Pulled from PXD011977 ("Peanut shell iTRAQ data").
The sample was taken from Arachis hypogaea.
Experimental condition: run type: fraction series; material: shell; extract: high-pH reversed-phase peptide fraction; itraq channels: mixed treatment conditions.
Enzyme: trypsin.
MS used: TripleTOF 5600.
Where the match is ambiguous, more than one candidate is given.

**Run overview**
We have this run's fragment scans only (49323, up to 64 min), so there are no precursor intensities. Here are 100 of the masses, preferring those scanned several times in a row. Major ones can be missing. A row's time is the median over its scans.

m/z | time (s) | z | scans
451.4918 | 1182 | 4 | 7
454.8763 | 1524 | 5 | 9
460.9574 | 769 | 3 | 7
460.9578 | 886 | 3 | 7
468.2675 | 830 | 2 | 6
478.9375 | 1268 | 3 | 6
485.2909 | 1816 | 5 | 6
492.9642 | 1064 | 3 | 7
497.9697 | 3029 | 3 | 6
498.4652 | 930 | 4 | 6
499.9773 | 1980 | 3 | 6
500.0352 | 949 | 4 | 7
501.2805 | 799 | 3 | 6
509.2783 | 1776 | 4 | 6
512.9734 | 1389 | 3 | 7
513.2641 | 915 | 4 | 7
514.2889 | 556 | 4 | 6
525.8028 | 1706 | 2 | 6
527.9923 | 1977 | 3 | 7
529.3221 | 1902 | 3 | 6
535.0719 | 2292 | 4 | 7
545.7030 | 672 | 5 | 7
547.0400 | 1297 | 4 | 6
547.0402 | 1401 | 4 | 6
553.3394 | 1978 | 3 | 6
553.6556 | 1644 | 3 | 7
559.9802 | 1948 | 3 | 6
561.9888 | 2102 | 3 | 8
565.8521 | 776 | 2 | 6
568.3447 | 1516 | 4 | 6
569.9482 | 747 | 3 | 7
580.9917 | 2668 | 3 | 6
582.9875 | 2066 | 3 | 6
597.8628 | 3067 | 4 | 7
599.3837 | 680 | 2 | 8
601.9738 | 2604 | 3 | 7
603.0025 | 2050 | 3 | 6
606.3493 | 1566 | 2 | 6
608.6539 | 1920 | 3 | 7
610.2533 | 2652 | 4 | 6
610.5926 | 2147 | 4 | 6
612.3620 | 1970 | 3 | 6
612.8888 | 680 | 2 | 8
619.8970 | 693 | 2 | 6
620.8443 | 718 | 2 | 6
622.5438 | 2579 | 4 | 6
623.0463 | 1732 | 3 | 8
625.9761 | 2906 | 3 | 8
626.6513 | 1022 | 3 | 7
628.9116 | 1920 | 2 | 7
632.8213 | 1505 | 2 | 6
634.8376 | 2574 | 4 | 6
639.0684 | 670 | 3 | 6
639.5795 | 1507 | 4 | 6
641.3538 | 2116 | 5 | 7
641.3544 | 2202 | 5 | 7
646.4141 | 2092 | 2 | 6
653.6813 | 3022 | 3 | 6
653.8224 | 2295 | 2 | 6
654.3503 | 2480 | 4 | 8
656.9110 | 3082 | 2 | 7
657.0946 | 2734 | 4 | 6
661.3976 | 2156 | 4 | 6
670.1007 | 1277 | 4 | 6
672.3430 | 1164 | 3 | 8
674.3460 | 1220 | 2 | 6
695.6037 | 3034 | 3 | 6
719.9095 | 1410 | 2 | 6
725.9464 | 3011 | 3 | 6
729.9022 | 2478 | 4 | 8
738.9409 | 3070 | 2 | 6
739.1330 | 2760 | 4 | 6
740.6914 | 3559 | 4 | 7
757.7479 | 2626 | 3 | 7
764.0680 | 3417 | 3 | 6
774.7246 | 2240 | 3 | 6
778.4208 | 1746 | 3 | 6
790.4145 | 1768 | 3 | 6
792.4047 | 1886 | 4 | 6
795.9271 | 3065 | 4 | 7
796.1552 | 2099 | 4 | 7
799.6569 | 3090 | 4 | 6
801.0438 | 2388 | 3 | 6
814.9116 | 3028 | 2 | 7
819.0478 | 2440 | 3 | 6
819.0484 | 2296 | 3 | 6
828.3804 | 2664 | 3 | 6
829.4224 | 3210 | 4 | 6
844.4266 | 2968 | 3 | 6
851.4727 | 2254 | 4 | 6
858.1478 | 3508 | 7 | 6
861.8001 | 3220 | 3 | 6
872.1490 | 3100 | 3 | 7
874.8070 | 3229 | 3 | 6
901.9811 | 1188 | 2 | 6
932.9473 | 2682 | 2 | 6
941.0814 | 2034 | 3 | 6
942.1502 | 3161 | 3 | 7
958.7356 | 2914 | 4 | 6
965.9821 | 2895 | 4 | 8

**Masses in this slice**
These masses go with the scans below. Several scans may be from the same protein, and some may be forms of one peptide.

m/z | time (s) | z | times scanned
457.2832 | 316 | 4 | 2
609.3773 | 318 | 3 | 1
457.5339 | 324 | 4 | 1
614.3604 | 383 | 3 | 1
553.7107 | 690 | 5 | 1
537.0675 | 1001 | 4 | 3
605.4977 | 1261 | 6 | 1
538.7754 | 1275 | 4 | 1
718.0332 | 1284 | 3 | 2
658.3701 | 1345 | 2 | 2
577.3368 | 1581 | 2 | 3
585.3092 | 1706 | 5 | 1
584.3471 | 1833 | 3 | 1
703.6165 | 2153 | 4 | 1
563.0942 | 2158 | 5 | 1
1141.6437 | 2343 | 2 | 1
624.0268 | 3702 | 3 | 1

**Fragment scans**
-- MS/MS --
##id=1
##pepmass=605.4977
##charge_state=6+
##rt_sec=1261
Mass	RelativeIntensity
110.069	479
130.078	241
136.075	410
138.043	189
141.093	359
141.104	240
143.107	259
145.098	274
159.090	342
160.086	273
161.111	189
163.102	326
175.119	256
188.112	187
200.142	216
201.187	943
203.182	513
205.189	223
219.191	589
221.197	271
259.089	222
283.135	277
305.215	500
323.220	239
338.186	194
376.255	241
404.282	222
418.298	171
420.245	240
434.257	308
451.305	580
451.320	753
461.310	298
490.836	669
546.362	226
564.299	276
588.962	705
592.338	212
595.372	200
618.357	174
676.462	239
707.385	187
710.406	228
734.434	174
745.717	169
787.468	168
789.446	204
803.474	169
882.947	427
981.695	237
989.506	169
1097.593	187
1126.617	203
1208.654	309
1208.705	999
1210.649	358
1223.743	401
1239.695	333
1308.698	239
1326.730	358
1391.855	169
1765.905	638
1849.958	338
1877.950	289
Peak annotations: {"y1+": 451.320, "y3++": 490.836, "y5+": 1223.743, "y7+": 1391.855, "b1+": 420.245, "b4+": 803.474, "b6+": 1126.617, "b7+": 1239.695, "b8+": 1326.730, "b12++": 882.947, "b12+++": 588.962, "b13+": 1877.950, "b16+++": 745.717, "y4-H2O++": 546.362, "b8-H2O+": 1308.698, "int. HLS": 338.186, "imm(H)": 110.069, "imm(W)": 159.090, "intact tag": 305.215}
Peptide matches:
* [iTRAQ8plex]-DRNLWHLSHEGDILEDPANEPK[iTRAQ8plex]K[iTRAQ8plex] at M+2 (98%)
Protein: argininosuccinate synthase (Ahy_B04g071220, A0A444ZK96)

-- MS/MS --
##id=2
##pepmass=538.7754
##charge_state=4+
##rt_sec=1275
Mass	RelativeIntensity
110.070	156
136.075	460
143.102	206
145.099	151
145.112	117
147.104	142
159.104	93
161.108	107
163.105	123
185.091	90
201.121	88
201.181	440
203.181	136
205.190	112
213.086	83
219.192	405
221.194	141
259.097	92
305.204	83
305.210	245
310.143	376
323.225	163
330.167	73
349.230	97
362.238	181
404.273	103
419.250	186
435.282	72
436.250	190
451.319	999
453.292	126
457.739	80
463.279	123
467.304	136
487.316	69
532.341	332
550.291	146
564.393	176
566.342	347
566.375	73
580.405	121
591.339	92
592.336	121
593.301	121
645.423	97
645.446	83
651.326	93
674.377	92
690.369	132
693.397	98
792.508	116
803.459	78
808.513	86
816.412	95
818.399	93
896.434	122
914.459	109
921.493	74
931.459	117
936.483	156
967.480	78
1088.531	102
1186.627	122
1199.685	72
Peak annotations: {"y1+": 451.319, "y2+": 566.342, "y6+": 1088.531, "y7++": 593.301, "b1+": 436.250, "b2+": 550.291, "b6+": 896.434, "b7+": 967.480, "imm(Y)": 136.075, "intact tag": 305.210}
Peptide matches:
* [iTRAQ8plex]-MNTSTGAPPDYFDK[iTRAQ8plex] (90%)
Protein: 4-alpha-glucanotransferase (Ahy_B06g083622, A0A444YQ95)

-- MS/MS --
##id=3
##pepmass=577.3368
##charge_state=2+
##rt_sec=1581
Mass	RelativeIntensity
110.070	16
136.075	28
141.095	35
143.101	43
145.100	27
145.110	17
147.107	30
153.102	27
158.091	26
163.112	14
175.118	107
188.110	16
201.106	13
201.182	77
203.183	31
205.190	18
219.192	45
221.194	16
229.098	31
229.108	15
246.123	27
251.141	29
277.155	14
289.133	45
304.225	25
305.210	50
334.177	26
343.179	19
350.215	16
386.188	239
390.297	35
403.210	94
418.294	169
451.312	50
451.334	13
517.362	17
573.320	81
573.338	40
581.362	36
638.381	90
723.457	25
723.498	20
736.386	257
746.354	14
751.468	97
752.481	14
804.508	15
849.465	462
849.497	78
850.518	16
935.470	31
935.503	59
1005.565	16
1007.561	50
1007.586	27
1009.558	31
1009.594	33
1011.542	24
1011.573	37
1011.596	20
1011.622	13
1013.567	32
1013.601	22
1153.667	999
Peak annotations: {"y1+": 175.118, "y3+": 403.210, "y5+": 573.320, "y6+": 736.386, "b1+": 418.294, "b2+": 581.362, "b3+": 638.381, "b4+": 751.468, "y1-NH3+": 158.091, "y2-NH3+": 289.133, "y3-NH3+": 386.188, "a1+": 390.297, "precursor+": 1153.667, "int. YGL": 334.177, "imm(Y)": 136.075, "intact tag": 305.210}
Peptide matches:
* [iTRAQ8plex]-LYGLPMR (99%)
Protein: argininosuccinate synthase (Ahy_B04g071220, A0A444ZK96)

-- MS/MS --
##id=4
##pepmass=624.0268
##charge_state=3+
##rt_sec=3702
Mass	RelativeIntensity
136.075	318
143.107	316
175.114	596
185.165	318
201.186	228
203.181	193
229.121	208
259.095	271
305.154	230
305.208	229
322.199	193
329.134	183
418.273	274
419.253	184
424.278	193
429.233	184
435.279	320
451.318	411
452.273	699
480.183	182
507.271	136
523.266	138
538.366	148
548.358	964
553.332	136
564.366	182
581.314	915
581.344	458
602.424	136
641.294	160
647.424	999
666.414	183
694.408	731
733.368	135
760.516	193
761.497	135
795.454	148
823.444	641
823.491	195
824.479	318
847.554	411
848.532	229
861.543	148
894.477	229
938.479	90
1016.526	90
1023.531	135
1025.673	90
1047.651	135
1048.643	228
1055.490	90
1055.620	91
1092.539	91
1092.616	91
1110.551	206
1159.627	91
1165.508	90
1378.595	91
Peak annotations: {"y3+": 435.279, "y4+": 548.358, "y5+": 647.424, "y6+": 760.516, "y7+": 847.554, "y7++": 424.278, "b1+": 452.273, "b2+": 581.314, "b3+": 694.408, "b4+": 823.444, "b5+": 894.477, "b6+": 1023.531, "b7+": 1110.551, "y10-NH3+": 1159.627, "b7-H2O+": 1092.539, "a2+": 553.332, "a3+": 666.414, "a4+": 795.454, "int. ESIV": 429.233}
Peptide matches:
* [iTRAQ8plex]-FELEAESIVILFR (99%)
Protein: 4-alpha-glucanotransferase (Ahy_B06g083622, A0A444YQ95)

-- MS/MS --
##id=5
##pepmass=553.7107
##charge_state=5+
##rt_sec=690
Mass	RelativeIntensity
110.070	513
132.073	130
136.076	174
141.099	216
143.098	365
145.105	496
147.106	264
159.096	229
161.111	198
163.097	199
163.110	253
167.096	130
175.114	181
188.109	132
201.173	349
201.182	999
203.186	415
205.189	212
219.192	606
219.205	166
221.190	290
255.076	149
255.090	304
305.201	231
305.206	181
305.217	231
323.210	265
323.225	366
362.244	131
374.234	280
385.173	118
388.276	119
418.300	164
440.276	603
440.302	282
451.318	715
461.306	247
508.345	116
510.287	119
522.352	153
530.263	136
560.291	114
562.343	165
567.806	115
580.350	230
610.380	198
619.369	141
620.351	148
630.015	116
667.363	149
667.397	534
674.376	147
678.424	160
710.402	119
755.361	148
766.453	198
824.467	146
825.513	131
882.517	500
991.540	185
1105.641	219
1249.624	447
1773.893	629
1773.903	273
Peak annotations: no ion series assigned
Peptide matches: no confident match

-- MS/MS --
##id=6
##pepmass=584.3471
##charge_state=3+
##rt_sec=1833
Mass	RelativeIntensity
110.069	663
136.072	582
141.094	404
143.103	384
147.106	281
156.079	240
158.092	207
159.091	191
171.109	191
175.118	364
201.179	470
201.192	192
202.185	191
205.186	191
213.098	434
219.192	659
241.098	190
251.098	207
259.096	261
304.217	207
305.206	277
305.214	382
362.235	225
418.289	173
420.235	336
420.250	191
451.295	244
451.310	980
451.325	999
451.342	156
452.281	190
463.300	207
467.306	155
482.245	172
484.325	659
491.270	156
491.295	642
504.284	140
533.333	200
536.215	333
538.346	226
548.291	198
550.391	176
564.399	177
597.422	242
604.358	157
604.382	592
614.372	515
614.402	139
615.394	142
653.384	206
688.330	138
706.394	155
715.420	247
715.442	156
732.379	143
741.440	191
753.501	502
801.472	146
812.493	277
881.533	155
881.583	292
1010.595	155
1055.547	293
Peak annotations: {"y1+": 175.118, "y4+": 484.325, "y7+": 753.501, "y9+": 1010.595, "b1+": 491.295, "b2+": 604.382, "b3+": 741.440, "b6+": 1055.547, "y1-NH3+": 158.092, "y4-NH3+": 467.306, "a1+": 463.300, "imm(H)": 110.069, "imm(W)": 159.091, "intact tag": 305.214}
Peptide matches:
* [iTRAQ8plex]-WIHEQGVIPIVR (99%)
Protein: NADP-dependent oxidoreductase domain-containing protein (Ahy_B05g075639, A0A444Z1P4)

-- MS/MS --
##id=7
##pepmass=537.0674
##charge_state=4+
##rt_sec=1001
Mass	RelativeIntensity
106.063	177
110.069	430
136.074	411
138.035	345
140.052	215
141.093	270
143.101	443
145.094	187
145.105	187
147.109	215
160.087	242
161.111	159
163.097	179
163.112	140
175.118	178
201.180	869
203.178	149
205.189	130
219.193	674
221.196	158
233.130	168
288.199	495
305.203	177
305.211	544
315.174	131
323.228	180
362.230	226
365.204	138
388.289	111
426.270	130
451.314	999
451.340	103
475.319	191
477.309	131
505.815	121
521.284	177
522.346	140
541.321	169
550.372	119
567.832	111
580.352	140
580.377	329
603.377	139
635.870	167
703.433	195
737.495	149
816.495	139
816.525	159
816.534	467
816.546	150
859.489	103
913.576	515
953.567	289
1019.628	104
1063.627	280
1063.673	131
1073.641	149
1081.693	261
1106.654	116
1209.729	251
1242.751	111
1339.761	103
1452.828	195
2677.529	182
Peak annotations: {"y1+": 451.314, "y2+": 580.352, "b3+": 703.433, "b4+": 816.525, "b5+": 913.576, "b6++": 505.815, "b8+": 1209.729, "b10+": 1452.828, "b7-H2O+": 1063.673, "intact tag": 305.211}
Peptide matches:
* [iTRAQ8plex]-RLELPPAQENIEK[iTRAQ8plex] (99%)
Protein: Golgi to ER traffic protein (Ahy_B09g099121, A0A444XSX9)

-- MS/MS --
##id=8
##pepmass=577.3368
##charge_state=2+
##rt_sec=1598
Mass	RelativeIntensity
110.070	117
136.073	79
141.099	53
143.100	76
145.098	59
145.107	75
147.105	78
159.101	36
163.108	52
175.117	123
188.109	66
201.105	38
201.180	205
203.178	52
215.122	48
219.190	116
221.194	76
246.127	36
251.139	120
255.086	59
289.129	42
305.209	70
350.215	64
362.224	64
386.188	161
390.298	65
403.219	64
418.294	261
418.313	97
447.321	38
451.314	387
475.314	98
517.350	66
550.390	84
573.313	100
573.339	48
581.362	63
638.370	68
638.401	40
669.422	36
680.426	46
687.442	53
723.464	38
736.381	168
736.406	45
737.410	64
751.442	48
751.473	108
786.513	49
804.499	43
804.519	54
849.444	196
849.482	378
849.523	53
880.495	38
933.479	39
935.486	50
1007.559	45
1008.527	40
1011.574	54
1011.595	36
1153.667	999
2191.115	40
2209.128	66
Same precursor as scan 3 and at about the same time. The peaks in common include that scan's b1+, b2+, b3+, b4+, y1+, y3+, y5+ and y6+.
Peak annotations: {"y1+": 175.117, "y3+": 403.219, "y5+": 573.313, "y6+": 736.381, "b1+": 418.294, "b2+": 581.362, "b3+": 638.370, "b4+": 751.473, "y2-NH3+": 289.129, "y3-NH3+": 386.188, "a1+": 390.298, "a4+": 723.464, "precursor+": 1153.667, "imm(Y)": 136.073, "intact tag": 305.209}
Peptide matches:
* [iTRAQ8plex]-LYGLPMR (98%)
Protein: argininosuccinate synthase (Ahy_B04g071220, A0A444ZK96)

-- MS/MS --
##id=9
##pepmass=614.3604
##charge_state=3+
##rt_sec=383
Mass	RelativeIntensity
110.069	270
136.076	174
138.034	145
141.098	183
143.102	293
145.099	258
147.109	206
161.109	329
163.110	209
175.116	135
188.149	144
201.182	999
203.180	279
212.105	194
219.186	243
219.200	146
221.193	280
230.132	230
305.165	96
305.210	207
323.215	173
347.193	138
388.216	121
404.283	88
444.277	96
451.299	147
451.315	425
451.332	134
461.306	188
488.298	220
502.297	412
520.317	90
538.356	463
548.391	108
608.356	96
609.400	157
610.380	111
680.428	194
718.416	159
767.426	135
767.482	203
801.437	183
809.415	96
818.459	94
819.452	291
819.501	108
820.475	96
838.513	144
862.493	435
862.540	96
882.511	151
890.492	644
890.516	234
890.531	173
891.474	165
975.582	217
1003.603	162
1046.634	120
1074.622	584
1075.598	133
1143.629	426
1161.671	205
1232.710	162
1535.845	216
Peak annotations: {"y1+": 451.315, "y2+": 538.356, "y4+": 680.428, "b1+": 461.306, "b3+": 718.416, "b4+": 819.452, "b5+": 890.492, "b6+": 1003.603, "b6++": 502.297, "b7+": 1074.622, "b8+": 1161.671, "b9+": 1232.710, "y6-H2O+": 820.475, "b4-H2O+": 801.437, "b8-H2O+": 1143.629, "a7+": 1046.634, "precursor-H2O+++": 608.356}
Peptide matches:
* [iTRAQ8plex]-RQETALASAASK[iTRAQ8plex] (99%)
Protein: a variant or close relative of aspartate--tRNA ligase (Ahy_A06g030553, A0A445CWQ9)

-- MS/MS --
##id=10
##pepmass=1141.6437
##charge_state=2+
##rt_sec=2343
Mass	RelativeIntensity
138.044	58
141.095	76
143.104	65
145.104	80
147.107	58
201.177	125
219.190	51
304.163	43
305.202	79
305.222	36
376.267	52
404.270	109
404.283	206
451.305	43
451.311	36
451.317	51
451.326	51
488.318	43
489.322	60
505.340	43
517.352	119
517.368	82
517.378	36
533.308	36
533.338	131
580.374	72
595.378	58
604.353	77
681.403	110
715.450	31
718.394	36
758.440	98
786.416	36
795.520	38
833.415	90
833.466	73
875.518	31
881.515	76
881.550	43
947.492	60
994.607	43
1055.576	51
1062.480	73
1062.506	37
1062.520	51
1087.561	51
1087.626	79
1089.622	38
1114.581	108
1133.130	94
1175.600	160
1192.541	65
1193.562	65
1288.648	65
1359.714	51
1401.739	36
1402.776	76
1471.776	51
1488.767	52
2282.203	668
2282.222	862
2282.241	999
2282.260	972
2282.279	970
Peak annotations: {"y1+": 451.317, "y3+": 681.403, "y5+": 881.515, "y6+": 994.607, "b1+": 404.283, "b3+": 604.353, "b4+": 718.394, "b5+": 833.415, "b6+": 947.492, "b7+": 1062.506, "b8+": 1175.600, "b9+": 1288.648, "b10+": 1401.739, "b11+": 1488.767, "b11-NH3+": 1471.776, "precursor-NH3++": 1133.130, "precursor+": 2282.241}
Peptide matches:
* [iTRAQ8plex]-VEANDNDLLLSITEK[iTRAQ8plex] (90%)
Protein: Beta-adaptin-like protein (Ahy_A10g048123, A0A445B4A4)

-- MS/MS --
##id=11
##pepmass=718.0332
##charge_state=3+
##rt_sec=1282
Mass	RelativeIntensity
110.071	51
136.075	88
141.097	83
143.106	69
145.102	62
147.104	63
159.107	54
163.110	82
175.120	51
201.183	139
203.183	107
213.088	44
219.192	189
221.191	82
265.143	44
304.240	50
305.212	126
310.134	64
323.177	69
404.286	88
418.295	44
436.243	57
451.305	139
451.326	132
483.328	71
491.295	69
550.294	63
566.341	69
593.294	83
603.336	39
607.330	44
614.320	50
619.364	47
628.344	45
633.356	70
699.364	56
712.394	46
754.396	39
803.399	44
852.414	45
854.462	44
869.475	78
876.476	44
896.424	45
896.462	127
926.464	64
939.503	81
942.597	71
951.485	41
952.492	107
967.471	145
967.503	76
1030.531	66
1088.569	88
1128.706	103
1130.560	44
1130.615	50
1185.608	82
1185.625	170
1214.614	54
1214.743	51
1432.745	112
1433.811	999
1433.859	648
The same neutral mass as scan 2, at another charge and at about the same time. Shared peaks include scan 2's b2+, b7+, y1+ and y2+.
Peak annotations: {"y1+": 451.326, "y2+": 566.341, "y4+": 876.476, "y6+": 1088.569, "y7+": 1185.608, "b2+": 550.294, "b6+": 896.462, "b7+": 967.471, "imm(Y)": 136.075, "intact tag": 305.212}
Peptide matches:
* [iTRAQ8plex]-MNTSTGAPPDYFDK[iTRAQ8plex] (90%)
Protein: 4-alpha-glucanotransferase (Ahy_B06g083622, A0A444YQ95)

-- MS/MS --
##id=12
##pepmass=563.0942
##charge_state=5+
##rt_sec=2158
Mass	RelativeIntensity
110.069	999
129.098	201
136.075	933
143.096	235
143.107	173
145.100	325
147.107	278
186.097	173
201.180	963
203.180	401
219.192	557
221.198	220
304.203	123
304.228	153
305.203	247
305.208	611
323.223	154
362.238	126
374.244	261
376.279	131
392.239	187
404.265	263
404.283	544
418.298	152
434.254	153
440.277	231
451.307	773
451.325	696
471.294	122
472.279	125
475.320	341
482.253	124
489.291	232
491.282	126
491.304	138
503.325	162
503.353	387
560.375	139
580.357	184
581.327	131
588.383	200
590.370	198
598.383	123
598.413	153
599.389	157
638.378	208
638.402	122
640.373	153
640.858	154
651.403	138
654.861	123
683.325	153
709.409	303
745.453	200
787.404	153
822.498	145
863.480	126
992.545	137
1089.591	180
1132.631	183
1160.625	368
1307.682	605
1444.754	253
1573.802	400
Peak annotations: {"y1+": 451.325, "y2+": 580.357, "y3+": 651.403, "b1+": 392.239, "b5+": 863.480, "b6+": 992.545, "b7+": 1089.591, "b8+": 1160.625, "b9+": 1307.682, "b10+": 1444.754, "b10+++": 482.253, "b11+": 1573.802, "b11++": 787.404, "b15+++": 683.325, "a8+": 1132.631, "imm(H)": 110.069}
Peptide matches:
* [iTRAQ8plex]-SSIDREPAFHEMLDDIAEK[iTRAQ8plex] (99%)
Protein: Golgi to ER traffic protein (Ahy_B09g099121, A0A444XSX9)

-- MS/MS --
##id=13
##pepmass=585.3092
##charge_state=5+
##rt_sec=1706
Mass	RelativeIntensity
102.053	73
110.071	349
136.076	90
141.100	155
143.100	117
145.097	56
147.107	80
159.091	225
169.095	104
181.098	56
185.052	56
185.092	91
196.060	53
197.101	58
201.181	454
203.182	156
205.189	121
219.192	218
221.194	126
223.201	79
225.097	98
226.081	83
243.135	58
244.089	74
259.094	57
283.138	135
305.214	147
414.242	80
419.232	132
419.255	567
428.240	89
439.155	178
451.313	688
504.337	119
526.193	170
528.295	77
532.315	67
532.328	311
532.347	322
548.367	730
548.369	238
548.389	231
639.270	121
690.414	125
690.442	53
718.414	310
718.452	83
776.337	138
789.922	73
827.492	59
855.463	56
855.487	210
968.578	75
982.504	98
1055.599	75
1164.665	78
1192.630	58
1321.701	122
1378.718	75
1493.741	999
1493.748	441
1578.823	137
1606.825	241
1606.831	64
Peak annotations: {"y1+": 451.313, "y2+": 548.369, "b1+": 419.255, "b2+": 532.347, "b3+": 718.414, "b4+": 855.487, "b4++": 428.240, "b5+": 968.578, "b6+": 1055.599, "b6++": 528.295, "b7+": 1192.630, "b8+": 1321.701, "b9+": 1378.718, "b10+": 1493.741, "b11+": 1606.825, "b14++": 982.504, "b4-H2O++": 419.232, "a2+": 504.337, "a3+": 690.414, "a11+": 1578.823, "int. PA": 169.095, "int. SH": 225.097, "int. LE": 243.135, "int. PAN": 283.138, "int. HEGD": 439.155, "imm(H)": 110.071, "imm(W)": 159.091, "intact tag": 305.214}
Peptide matches:
* [iTRAQ8plex]-NLWHLSHEGDILEDPANEPK[iTRAQ8plex] (99%)
Protein: argininosuccinate synthase (Ahy_B04g071220, A0A444ZK96)

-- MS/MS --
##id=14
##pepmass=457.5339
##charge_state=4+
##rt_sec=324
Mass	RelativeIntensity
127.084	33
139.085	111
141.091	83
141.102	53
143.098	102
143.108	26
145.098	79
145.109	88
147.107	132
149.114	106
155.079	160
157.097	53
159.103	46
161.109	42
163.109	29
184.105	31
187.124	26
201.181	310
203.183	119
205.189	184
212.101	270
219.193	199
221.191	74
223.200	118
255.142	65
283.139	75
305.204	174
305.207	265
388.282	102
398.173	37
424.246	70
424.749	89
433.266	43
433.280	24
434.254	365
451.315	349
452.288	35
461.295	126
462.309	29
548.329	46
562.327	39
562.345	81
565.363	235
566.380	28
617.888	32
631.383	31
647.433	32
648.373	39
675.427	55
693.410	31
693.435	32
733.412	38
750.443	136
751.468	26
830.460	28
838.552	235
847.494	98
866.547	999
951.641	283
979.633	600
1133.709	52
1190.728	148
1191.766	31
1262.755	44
Peak annotations: {"y1+": 451.315, "y2+": 565.363, "y4+": 693.410, "y5+": 750.443, "y6+": 847.494, "y6++": 424.246, "b1+": 434.254, "b2+": 866.547, "b3+": 979.633, "b5+": 1133.709, "b6+": 1190.728, "b7++": 631.383, "y2-NH3+": 548.329, "y5-NH3+": 733.412, "y6-NH3+": 830.460, "a2+": 838.552, "a3+": 951.641, "int. PG-CO": 127.084, "int. PG": 155.079, "int. PGG": 212.101, "int. PGGA": 283.139, "y6++ M+1": 424.749}
Peptide matches:
* [iTRAQ8plex]-EK[iTRAQ8plex]LPGGANK[iTRAQ8plex] at M+1 (99%)
Protein: Dehydrin (Ahy_A07g036249, A0A445CFL9)

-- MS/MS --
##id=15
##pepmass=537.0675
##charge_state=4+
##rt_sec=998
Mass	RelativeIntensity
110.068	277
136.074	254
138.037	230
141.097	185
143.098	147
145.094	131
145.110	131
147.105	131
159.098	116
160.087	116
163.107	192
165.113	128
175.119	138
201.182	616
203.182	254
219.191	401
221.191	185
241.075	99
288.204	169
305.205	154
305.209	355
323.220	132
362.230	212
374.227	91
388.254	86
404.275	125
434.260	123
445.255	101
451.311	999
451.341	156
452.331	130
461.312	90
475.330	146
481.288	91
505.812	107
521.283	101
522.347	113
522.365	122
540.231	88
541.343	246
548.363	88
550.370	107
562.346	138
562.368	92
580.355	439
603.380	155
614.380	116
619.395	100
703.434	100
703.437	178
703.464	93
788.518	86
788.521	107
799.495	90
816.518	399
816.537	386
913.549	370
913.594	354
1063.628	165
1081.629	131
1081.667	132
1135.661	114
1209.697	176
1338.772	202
The same precursor as scan 7 and at about the same time. Shared peaks include scan 7's b3+, b4+, b5+, b6++, y1+ and y2+.
Peak annotations: {"y1+": 451.311, "y2+": 580.355, "b1+": 461.312, "b3+": 703.437, "b4+": 816.518, "b5+": 913.594, "b6++": 505.812, "b7+": 1081.667, "b7++": 541.343, "b9+": 1338.772, "y2-H2O+": 562.346, "b4-NH3+": 799.495, "a4+": 788.521, "intact tag": 305.209}
Peptide matches:
* [iTRAQ8plex]-RLELPPAQENIEK[iTRAQ8plex] (99%)
Protein: Golgi to ER traffic protein (Ahy_B09g099121, A0A444XSX9)

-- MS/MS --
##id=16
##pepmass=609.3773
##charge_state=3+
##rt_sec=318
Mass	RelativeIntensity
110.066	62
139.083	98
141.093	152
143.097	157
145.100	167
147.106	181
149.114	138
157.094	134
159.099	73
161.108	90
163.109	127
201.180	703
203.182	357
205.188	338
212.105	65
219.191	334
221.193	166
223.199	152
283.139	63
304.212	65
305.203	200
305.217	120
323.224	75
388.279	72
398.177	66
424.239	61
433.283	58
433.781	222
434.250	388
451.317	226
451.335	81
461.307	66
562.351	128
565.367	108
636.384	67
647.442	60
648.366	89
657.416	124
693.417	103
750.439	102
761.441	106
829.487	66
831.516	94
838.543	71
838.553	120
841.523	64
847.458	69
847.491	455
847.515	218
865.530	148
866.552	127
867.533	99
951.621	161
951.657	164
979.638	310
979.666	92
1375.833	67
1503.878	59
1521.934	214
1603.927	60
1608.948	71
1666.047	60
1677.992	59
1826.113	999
Peak annotations: {"y1+": 451.317, "y4+": 693.417, "y5+": 750.439, "y6+": 847.491, "b1+": 434.250, "b2+": 866.552, "b2++": 433.781, "b3+": 979.638, "a2+": 838.553, "precursor+": 1826.113, "int. PGGA": 283.139}
Peptide matches:
* [iTRAQ8plex]-EK[iTRAQ8plex]LPGGANK[iTRAQ8plex] (99%)
Protein: Dehydrin (Ahy_A07g036249, A0A445CFL9)

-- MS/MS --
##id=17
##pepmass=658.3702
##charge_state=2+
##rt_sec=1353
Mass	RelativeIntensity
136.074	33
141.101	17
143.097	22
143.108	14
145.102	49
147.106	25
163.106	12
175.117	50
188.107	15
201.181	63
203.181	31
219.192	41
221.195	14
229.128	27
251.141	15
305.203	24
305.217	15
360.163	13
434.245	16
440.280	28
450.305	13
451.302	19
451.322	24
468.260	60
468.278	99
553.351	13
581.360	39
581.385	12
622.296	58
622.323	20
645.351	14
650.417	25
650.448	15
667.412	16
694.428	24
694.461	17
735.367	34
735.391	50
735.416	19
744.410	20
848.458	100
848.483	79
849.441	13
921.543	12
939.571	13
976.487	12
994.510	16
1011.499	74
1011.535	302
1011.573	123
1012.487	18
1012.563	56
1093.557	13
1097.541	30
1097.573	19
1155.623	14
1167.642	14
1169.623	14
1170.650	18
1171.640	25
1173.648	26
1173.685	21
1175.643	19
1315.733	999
Peak annotations: {"y1+": 175.117, "y6+": 622.296, "y7+": 735.391, "y8+": 848.458, "b1+": 468.278, "b2+": 581.360, "y2-NH3+": 229.128, "y3-NH3+": 360.163, "b6-H2O+": 921.543, "a1+": 440.280, "precursor+": 1315.733, "imm(Y)": 136.074}
Peptide matches:
* [iTRAQ8plex]-YLLGTSMAR (98%)
Protein: argininosuccinate synthase (Ahy_B04g071220, A0A444ZK96)

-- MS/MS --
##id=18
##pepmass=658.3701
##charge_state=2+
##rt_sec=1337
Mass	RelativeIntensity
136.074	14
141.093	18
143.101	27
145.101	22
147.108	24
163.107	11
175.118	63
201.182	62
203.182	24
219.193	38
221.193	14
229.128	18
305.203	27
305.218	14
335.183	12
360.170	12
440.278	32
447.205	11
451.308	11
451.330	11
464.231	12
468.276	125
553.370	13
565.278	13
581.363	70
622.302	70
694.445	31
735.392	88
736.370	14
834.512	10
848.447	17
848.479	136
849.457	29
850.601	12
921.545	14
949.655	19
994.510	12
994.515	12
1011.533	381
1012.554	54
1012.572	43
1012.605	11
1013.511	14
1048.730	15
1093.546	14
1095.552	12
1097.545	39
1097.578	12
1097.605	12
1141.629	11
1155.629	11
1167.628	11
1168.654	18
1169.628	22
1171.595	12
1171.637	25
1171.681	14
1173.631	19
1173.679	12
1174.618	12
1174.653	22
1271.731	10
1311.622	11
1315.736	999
The same precursor as scan 17 and at about the same time. The peaks in common include that scan's b1+, b2+, y1+, y6+ and y7+.
Peak annotations: {"y1+": 175.118, "y4+": 464.231, "y5+": 565.278, "y6+": 622.302, "y7+": 735.392, "y8+": 848.479, "b1+": 468.276, "b2+": 581.363, "b3+": 694.445, "b8+": 1141.629, "y2-NH3+": 229.128, "y3-NH3+": 360.170, "y4-NH3+": 447.205, "b5-H2O+": 834.512, "b6-H2O+": 921.545, "a1+": 440.278, "a2+": 553.370, "precursor+": 1315.736, "imm(Y)": 136.074}
Peptide matches:
* [iTRAQ8plex]-YLLGTSMAR (99%)
Protein: argininosuccinate synthase (Ahy_B04g071220, A0A444ZK96)

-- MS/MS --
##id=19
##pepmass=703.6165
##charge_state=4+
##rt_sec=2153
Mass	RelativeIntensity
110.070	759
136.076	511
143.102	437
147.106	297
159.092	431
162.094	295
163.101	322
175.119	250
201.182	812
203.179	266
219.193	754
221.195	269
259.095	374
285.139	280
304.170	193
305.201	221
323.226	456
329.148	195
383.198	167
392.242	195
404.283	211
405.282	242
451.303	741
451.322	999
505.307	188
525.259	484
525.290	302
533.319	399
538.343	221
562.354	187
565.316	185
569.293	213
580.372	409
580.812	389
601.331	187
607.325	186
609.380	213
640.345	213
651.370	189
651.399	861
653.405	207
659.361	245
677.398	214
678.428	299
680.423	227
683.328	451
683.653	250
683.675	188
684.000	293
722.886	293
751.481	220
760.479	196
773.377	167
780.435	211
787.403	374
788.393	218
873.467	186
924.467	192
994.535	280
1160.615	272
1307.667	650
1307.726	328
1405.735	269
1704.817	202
Same neutral mass as scan 12, at another charge and at about the same time. Shared peaks include that scan's b1+, b8+, b9+, b11++, b15+++, y1+, y2+ and y3+.
Peak annotations: {"y1+": 451.322, "y2+": 580.372, "y3+": 651.399, "y6+": 994.535, "b1+": 392.242, "b8+": 1160.615, "b8++": 580.812, "b9+": 1307.667, "b10++": 722.886, "b11++": 787.403, "b11+++": 525.259, "b12+": 1704.817, "b15+++": 683.328, "y2-H2O+": 562.354, "imm(H)": 110.070}
Peptide matches:
* [iTRAQ8plex]-SSIDREPAFHEMLDDIAEK[iTRAQ8plex] (99%)
Protein: Golgi to ER traffic protein (Ahy_B09g099121, A0A444XSX9)

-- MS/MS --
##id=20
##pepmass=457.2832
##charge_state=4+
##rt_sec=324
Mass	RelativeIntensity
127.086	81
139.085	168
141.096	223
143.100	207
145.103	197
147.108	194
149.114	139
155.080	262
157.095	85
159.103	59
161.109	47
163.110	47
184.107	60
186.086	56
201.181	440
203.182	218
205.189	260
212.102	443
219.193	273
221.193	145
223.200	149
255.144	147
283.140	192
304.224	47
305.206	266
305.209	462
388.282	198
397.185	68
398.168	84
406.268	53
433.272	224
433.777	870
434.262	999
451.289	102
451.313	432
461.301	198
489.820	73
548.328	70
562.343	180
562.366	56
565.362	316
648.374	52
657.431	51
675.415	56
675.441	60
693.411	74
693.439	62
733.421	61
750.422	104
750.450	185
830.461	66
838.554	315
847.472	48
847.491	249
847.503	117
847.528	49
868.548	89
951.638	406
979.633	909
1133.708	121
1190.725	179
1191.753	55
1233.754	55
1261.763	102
Same neutral mass as scan 16, in a different charge state and at about the same time. Shared peaks include scan 16's b2++, b3+, y1+, y4+, y5+ and y6+.
Peak annotations: {"y1+": 451.313, "y2+": 565.362, "y4+": 693.411, "y5+": 750.450, "y6+": 847.491, "b1+": 434.262, "b2++": 433.777, "b3+": 979.633, "b5+": 1133.708, "b6+": 1190.725, "b7+": 1261.763, "y2-NH3+": 548.328, "y5-NH3+": 733.421, "y6-NH3+": 830.461, "a2+": 838.554, "a3+": 951.638, "int. PG-CO": 127.086, "int. PG": 155.080, "int. AN": 186.086, "int. PGG": 212.102, "int. PGGA": 283.140, "intact tag": 305.209}
Peptide matches:
* [iTRAQ8plex]-EK[iTRAQ8plex]LPGGANK[iTRAQ8plex] (99%)
Protein: Dehydrin (Ahy_A07g036249, A0A445CFL9)

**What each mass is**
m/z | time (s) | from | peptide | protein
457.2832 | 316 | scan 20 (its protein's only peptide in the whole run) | [iTRAQ8plex]-EK[iTRAQ8plex]LPGGANK[iTRAQ8plex] | Dehydrin (A0A445CFL9) (rests on one peptide)
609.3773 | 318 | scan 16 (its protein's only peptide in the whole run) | [iTRAQ8plex]-EK[iTRAQ8plex]LPGGANK[iTRAQ8plex] | Dehydrin (A0A445CFL9) (rests on one peptide)
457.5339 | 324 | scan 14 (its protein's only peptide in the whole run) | [iTRAQ8plex]-EK[iTRAQ8plex]LPGGANK[iTRAQ8plex] at M+1 | Dehydrin (A0A445CFL9) (rests on one peptide)
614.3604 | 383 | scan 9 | [iTRAQ8plex]-RQETALASAASK[iTRAQ8plex] | a variant or close relative of aspartate--tRNA ligase (A0A445CWQ9)
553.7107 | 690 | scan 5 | unassigned | -
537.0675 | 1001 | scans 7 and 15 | [iTRAQ8plex]-RLELPPAQENIEK[iTRAQ8plex] | Golgi to ER traffic protein (A0A444XSX9)
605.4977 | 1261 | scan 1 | [iTRAQ8plex]-DRNLWHLSHEGDILEDPANEPK[iTRAQ8plex]K[iTRAQ8plex] at M+2 | argininosuccinate synthase (A0A444ZK96)
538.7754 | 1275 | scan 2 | [iTRAQ8plex]-MNTSTGAPPDYFDK[iTRAQ8plex] | 4-alpha-glucanotransferase (A0A444YQ95)
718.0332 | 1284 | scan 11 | [iTRAQ8plex]-MNTSTGAPPDYFDK[iTRAQ8plex] | 4-alpha-glucanotransferase (A0A444YQ95)
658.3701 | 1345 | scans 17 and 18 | [iTRAQ8plex]-YLLGTSMAR | argininosuccinate synthase (A0A444ZK96)
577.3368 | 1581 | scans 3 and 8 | [iTRAQ8plex]-LYGLPMR | argininosuccinate synthase (A0A444ZK96)
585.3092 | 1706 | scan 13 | [iTRAQ8plex]-NLWHLSHEGDILEDPANEPK[iTRAQ8plex] | argininosuccinate synthase (A0A444ZK96)
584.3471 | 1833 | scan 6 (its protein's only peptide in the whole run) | [iTRAQ8plex]-WIHEQGVIPIVR | NADP-dependent oxidoreductase domain-containing protein (A0A444Z1P4) (rests on one peptide)
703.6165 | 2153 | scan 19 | [iTRAQ8plex]-SSIDREPAFHEMLDDIAEK[iTRAQ8plex] | Golgi to ER traffic protein (A0A444XSX9)
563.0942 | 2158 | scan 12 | [iTRAQ8plex]-SSIDREPAFHEMLDDIAEK[iTRAQ8plex] | Golgi to ER traffic protein (A0A444XSX9)
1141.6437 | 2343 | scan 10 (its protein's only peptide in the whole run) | [iTRAQ8plex]-VEANDNDLLLSITEK[iTRAQ8plex] | Beta-adaptin-like protein (A0A445B4A4) (rests on one peptide)
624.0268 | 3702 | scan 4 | [iTRAQ8plex]-FELEAESIVILFR | 4-alpha-glucanotransferase (A0A444YQ95)

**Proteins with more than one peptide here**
- Scans 1, 3, 8, 13, 17 and 18: 4 peptides of argininosuccinate synthase (Ahy_B04g071220, A0A444ZK96). These scans cover residues 169-177, 264-286 and 471-477 of its 486 residues.
- Scans 2, 4 and 11: 2 peptides of 4-alpha-glucanotransferase (Ahy_B06g083622, A0A444YQ95). These scans cover residues 152-164 and 489-502 of its 942 residues.
- Scans 7, 12, 15 and 19: 2 peptides of Golgi to ER traffic protein (Ahy_B09g099121, A0A444XSX9). These scans cover residues 8-20 and 282-300 of its 324 residues.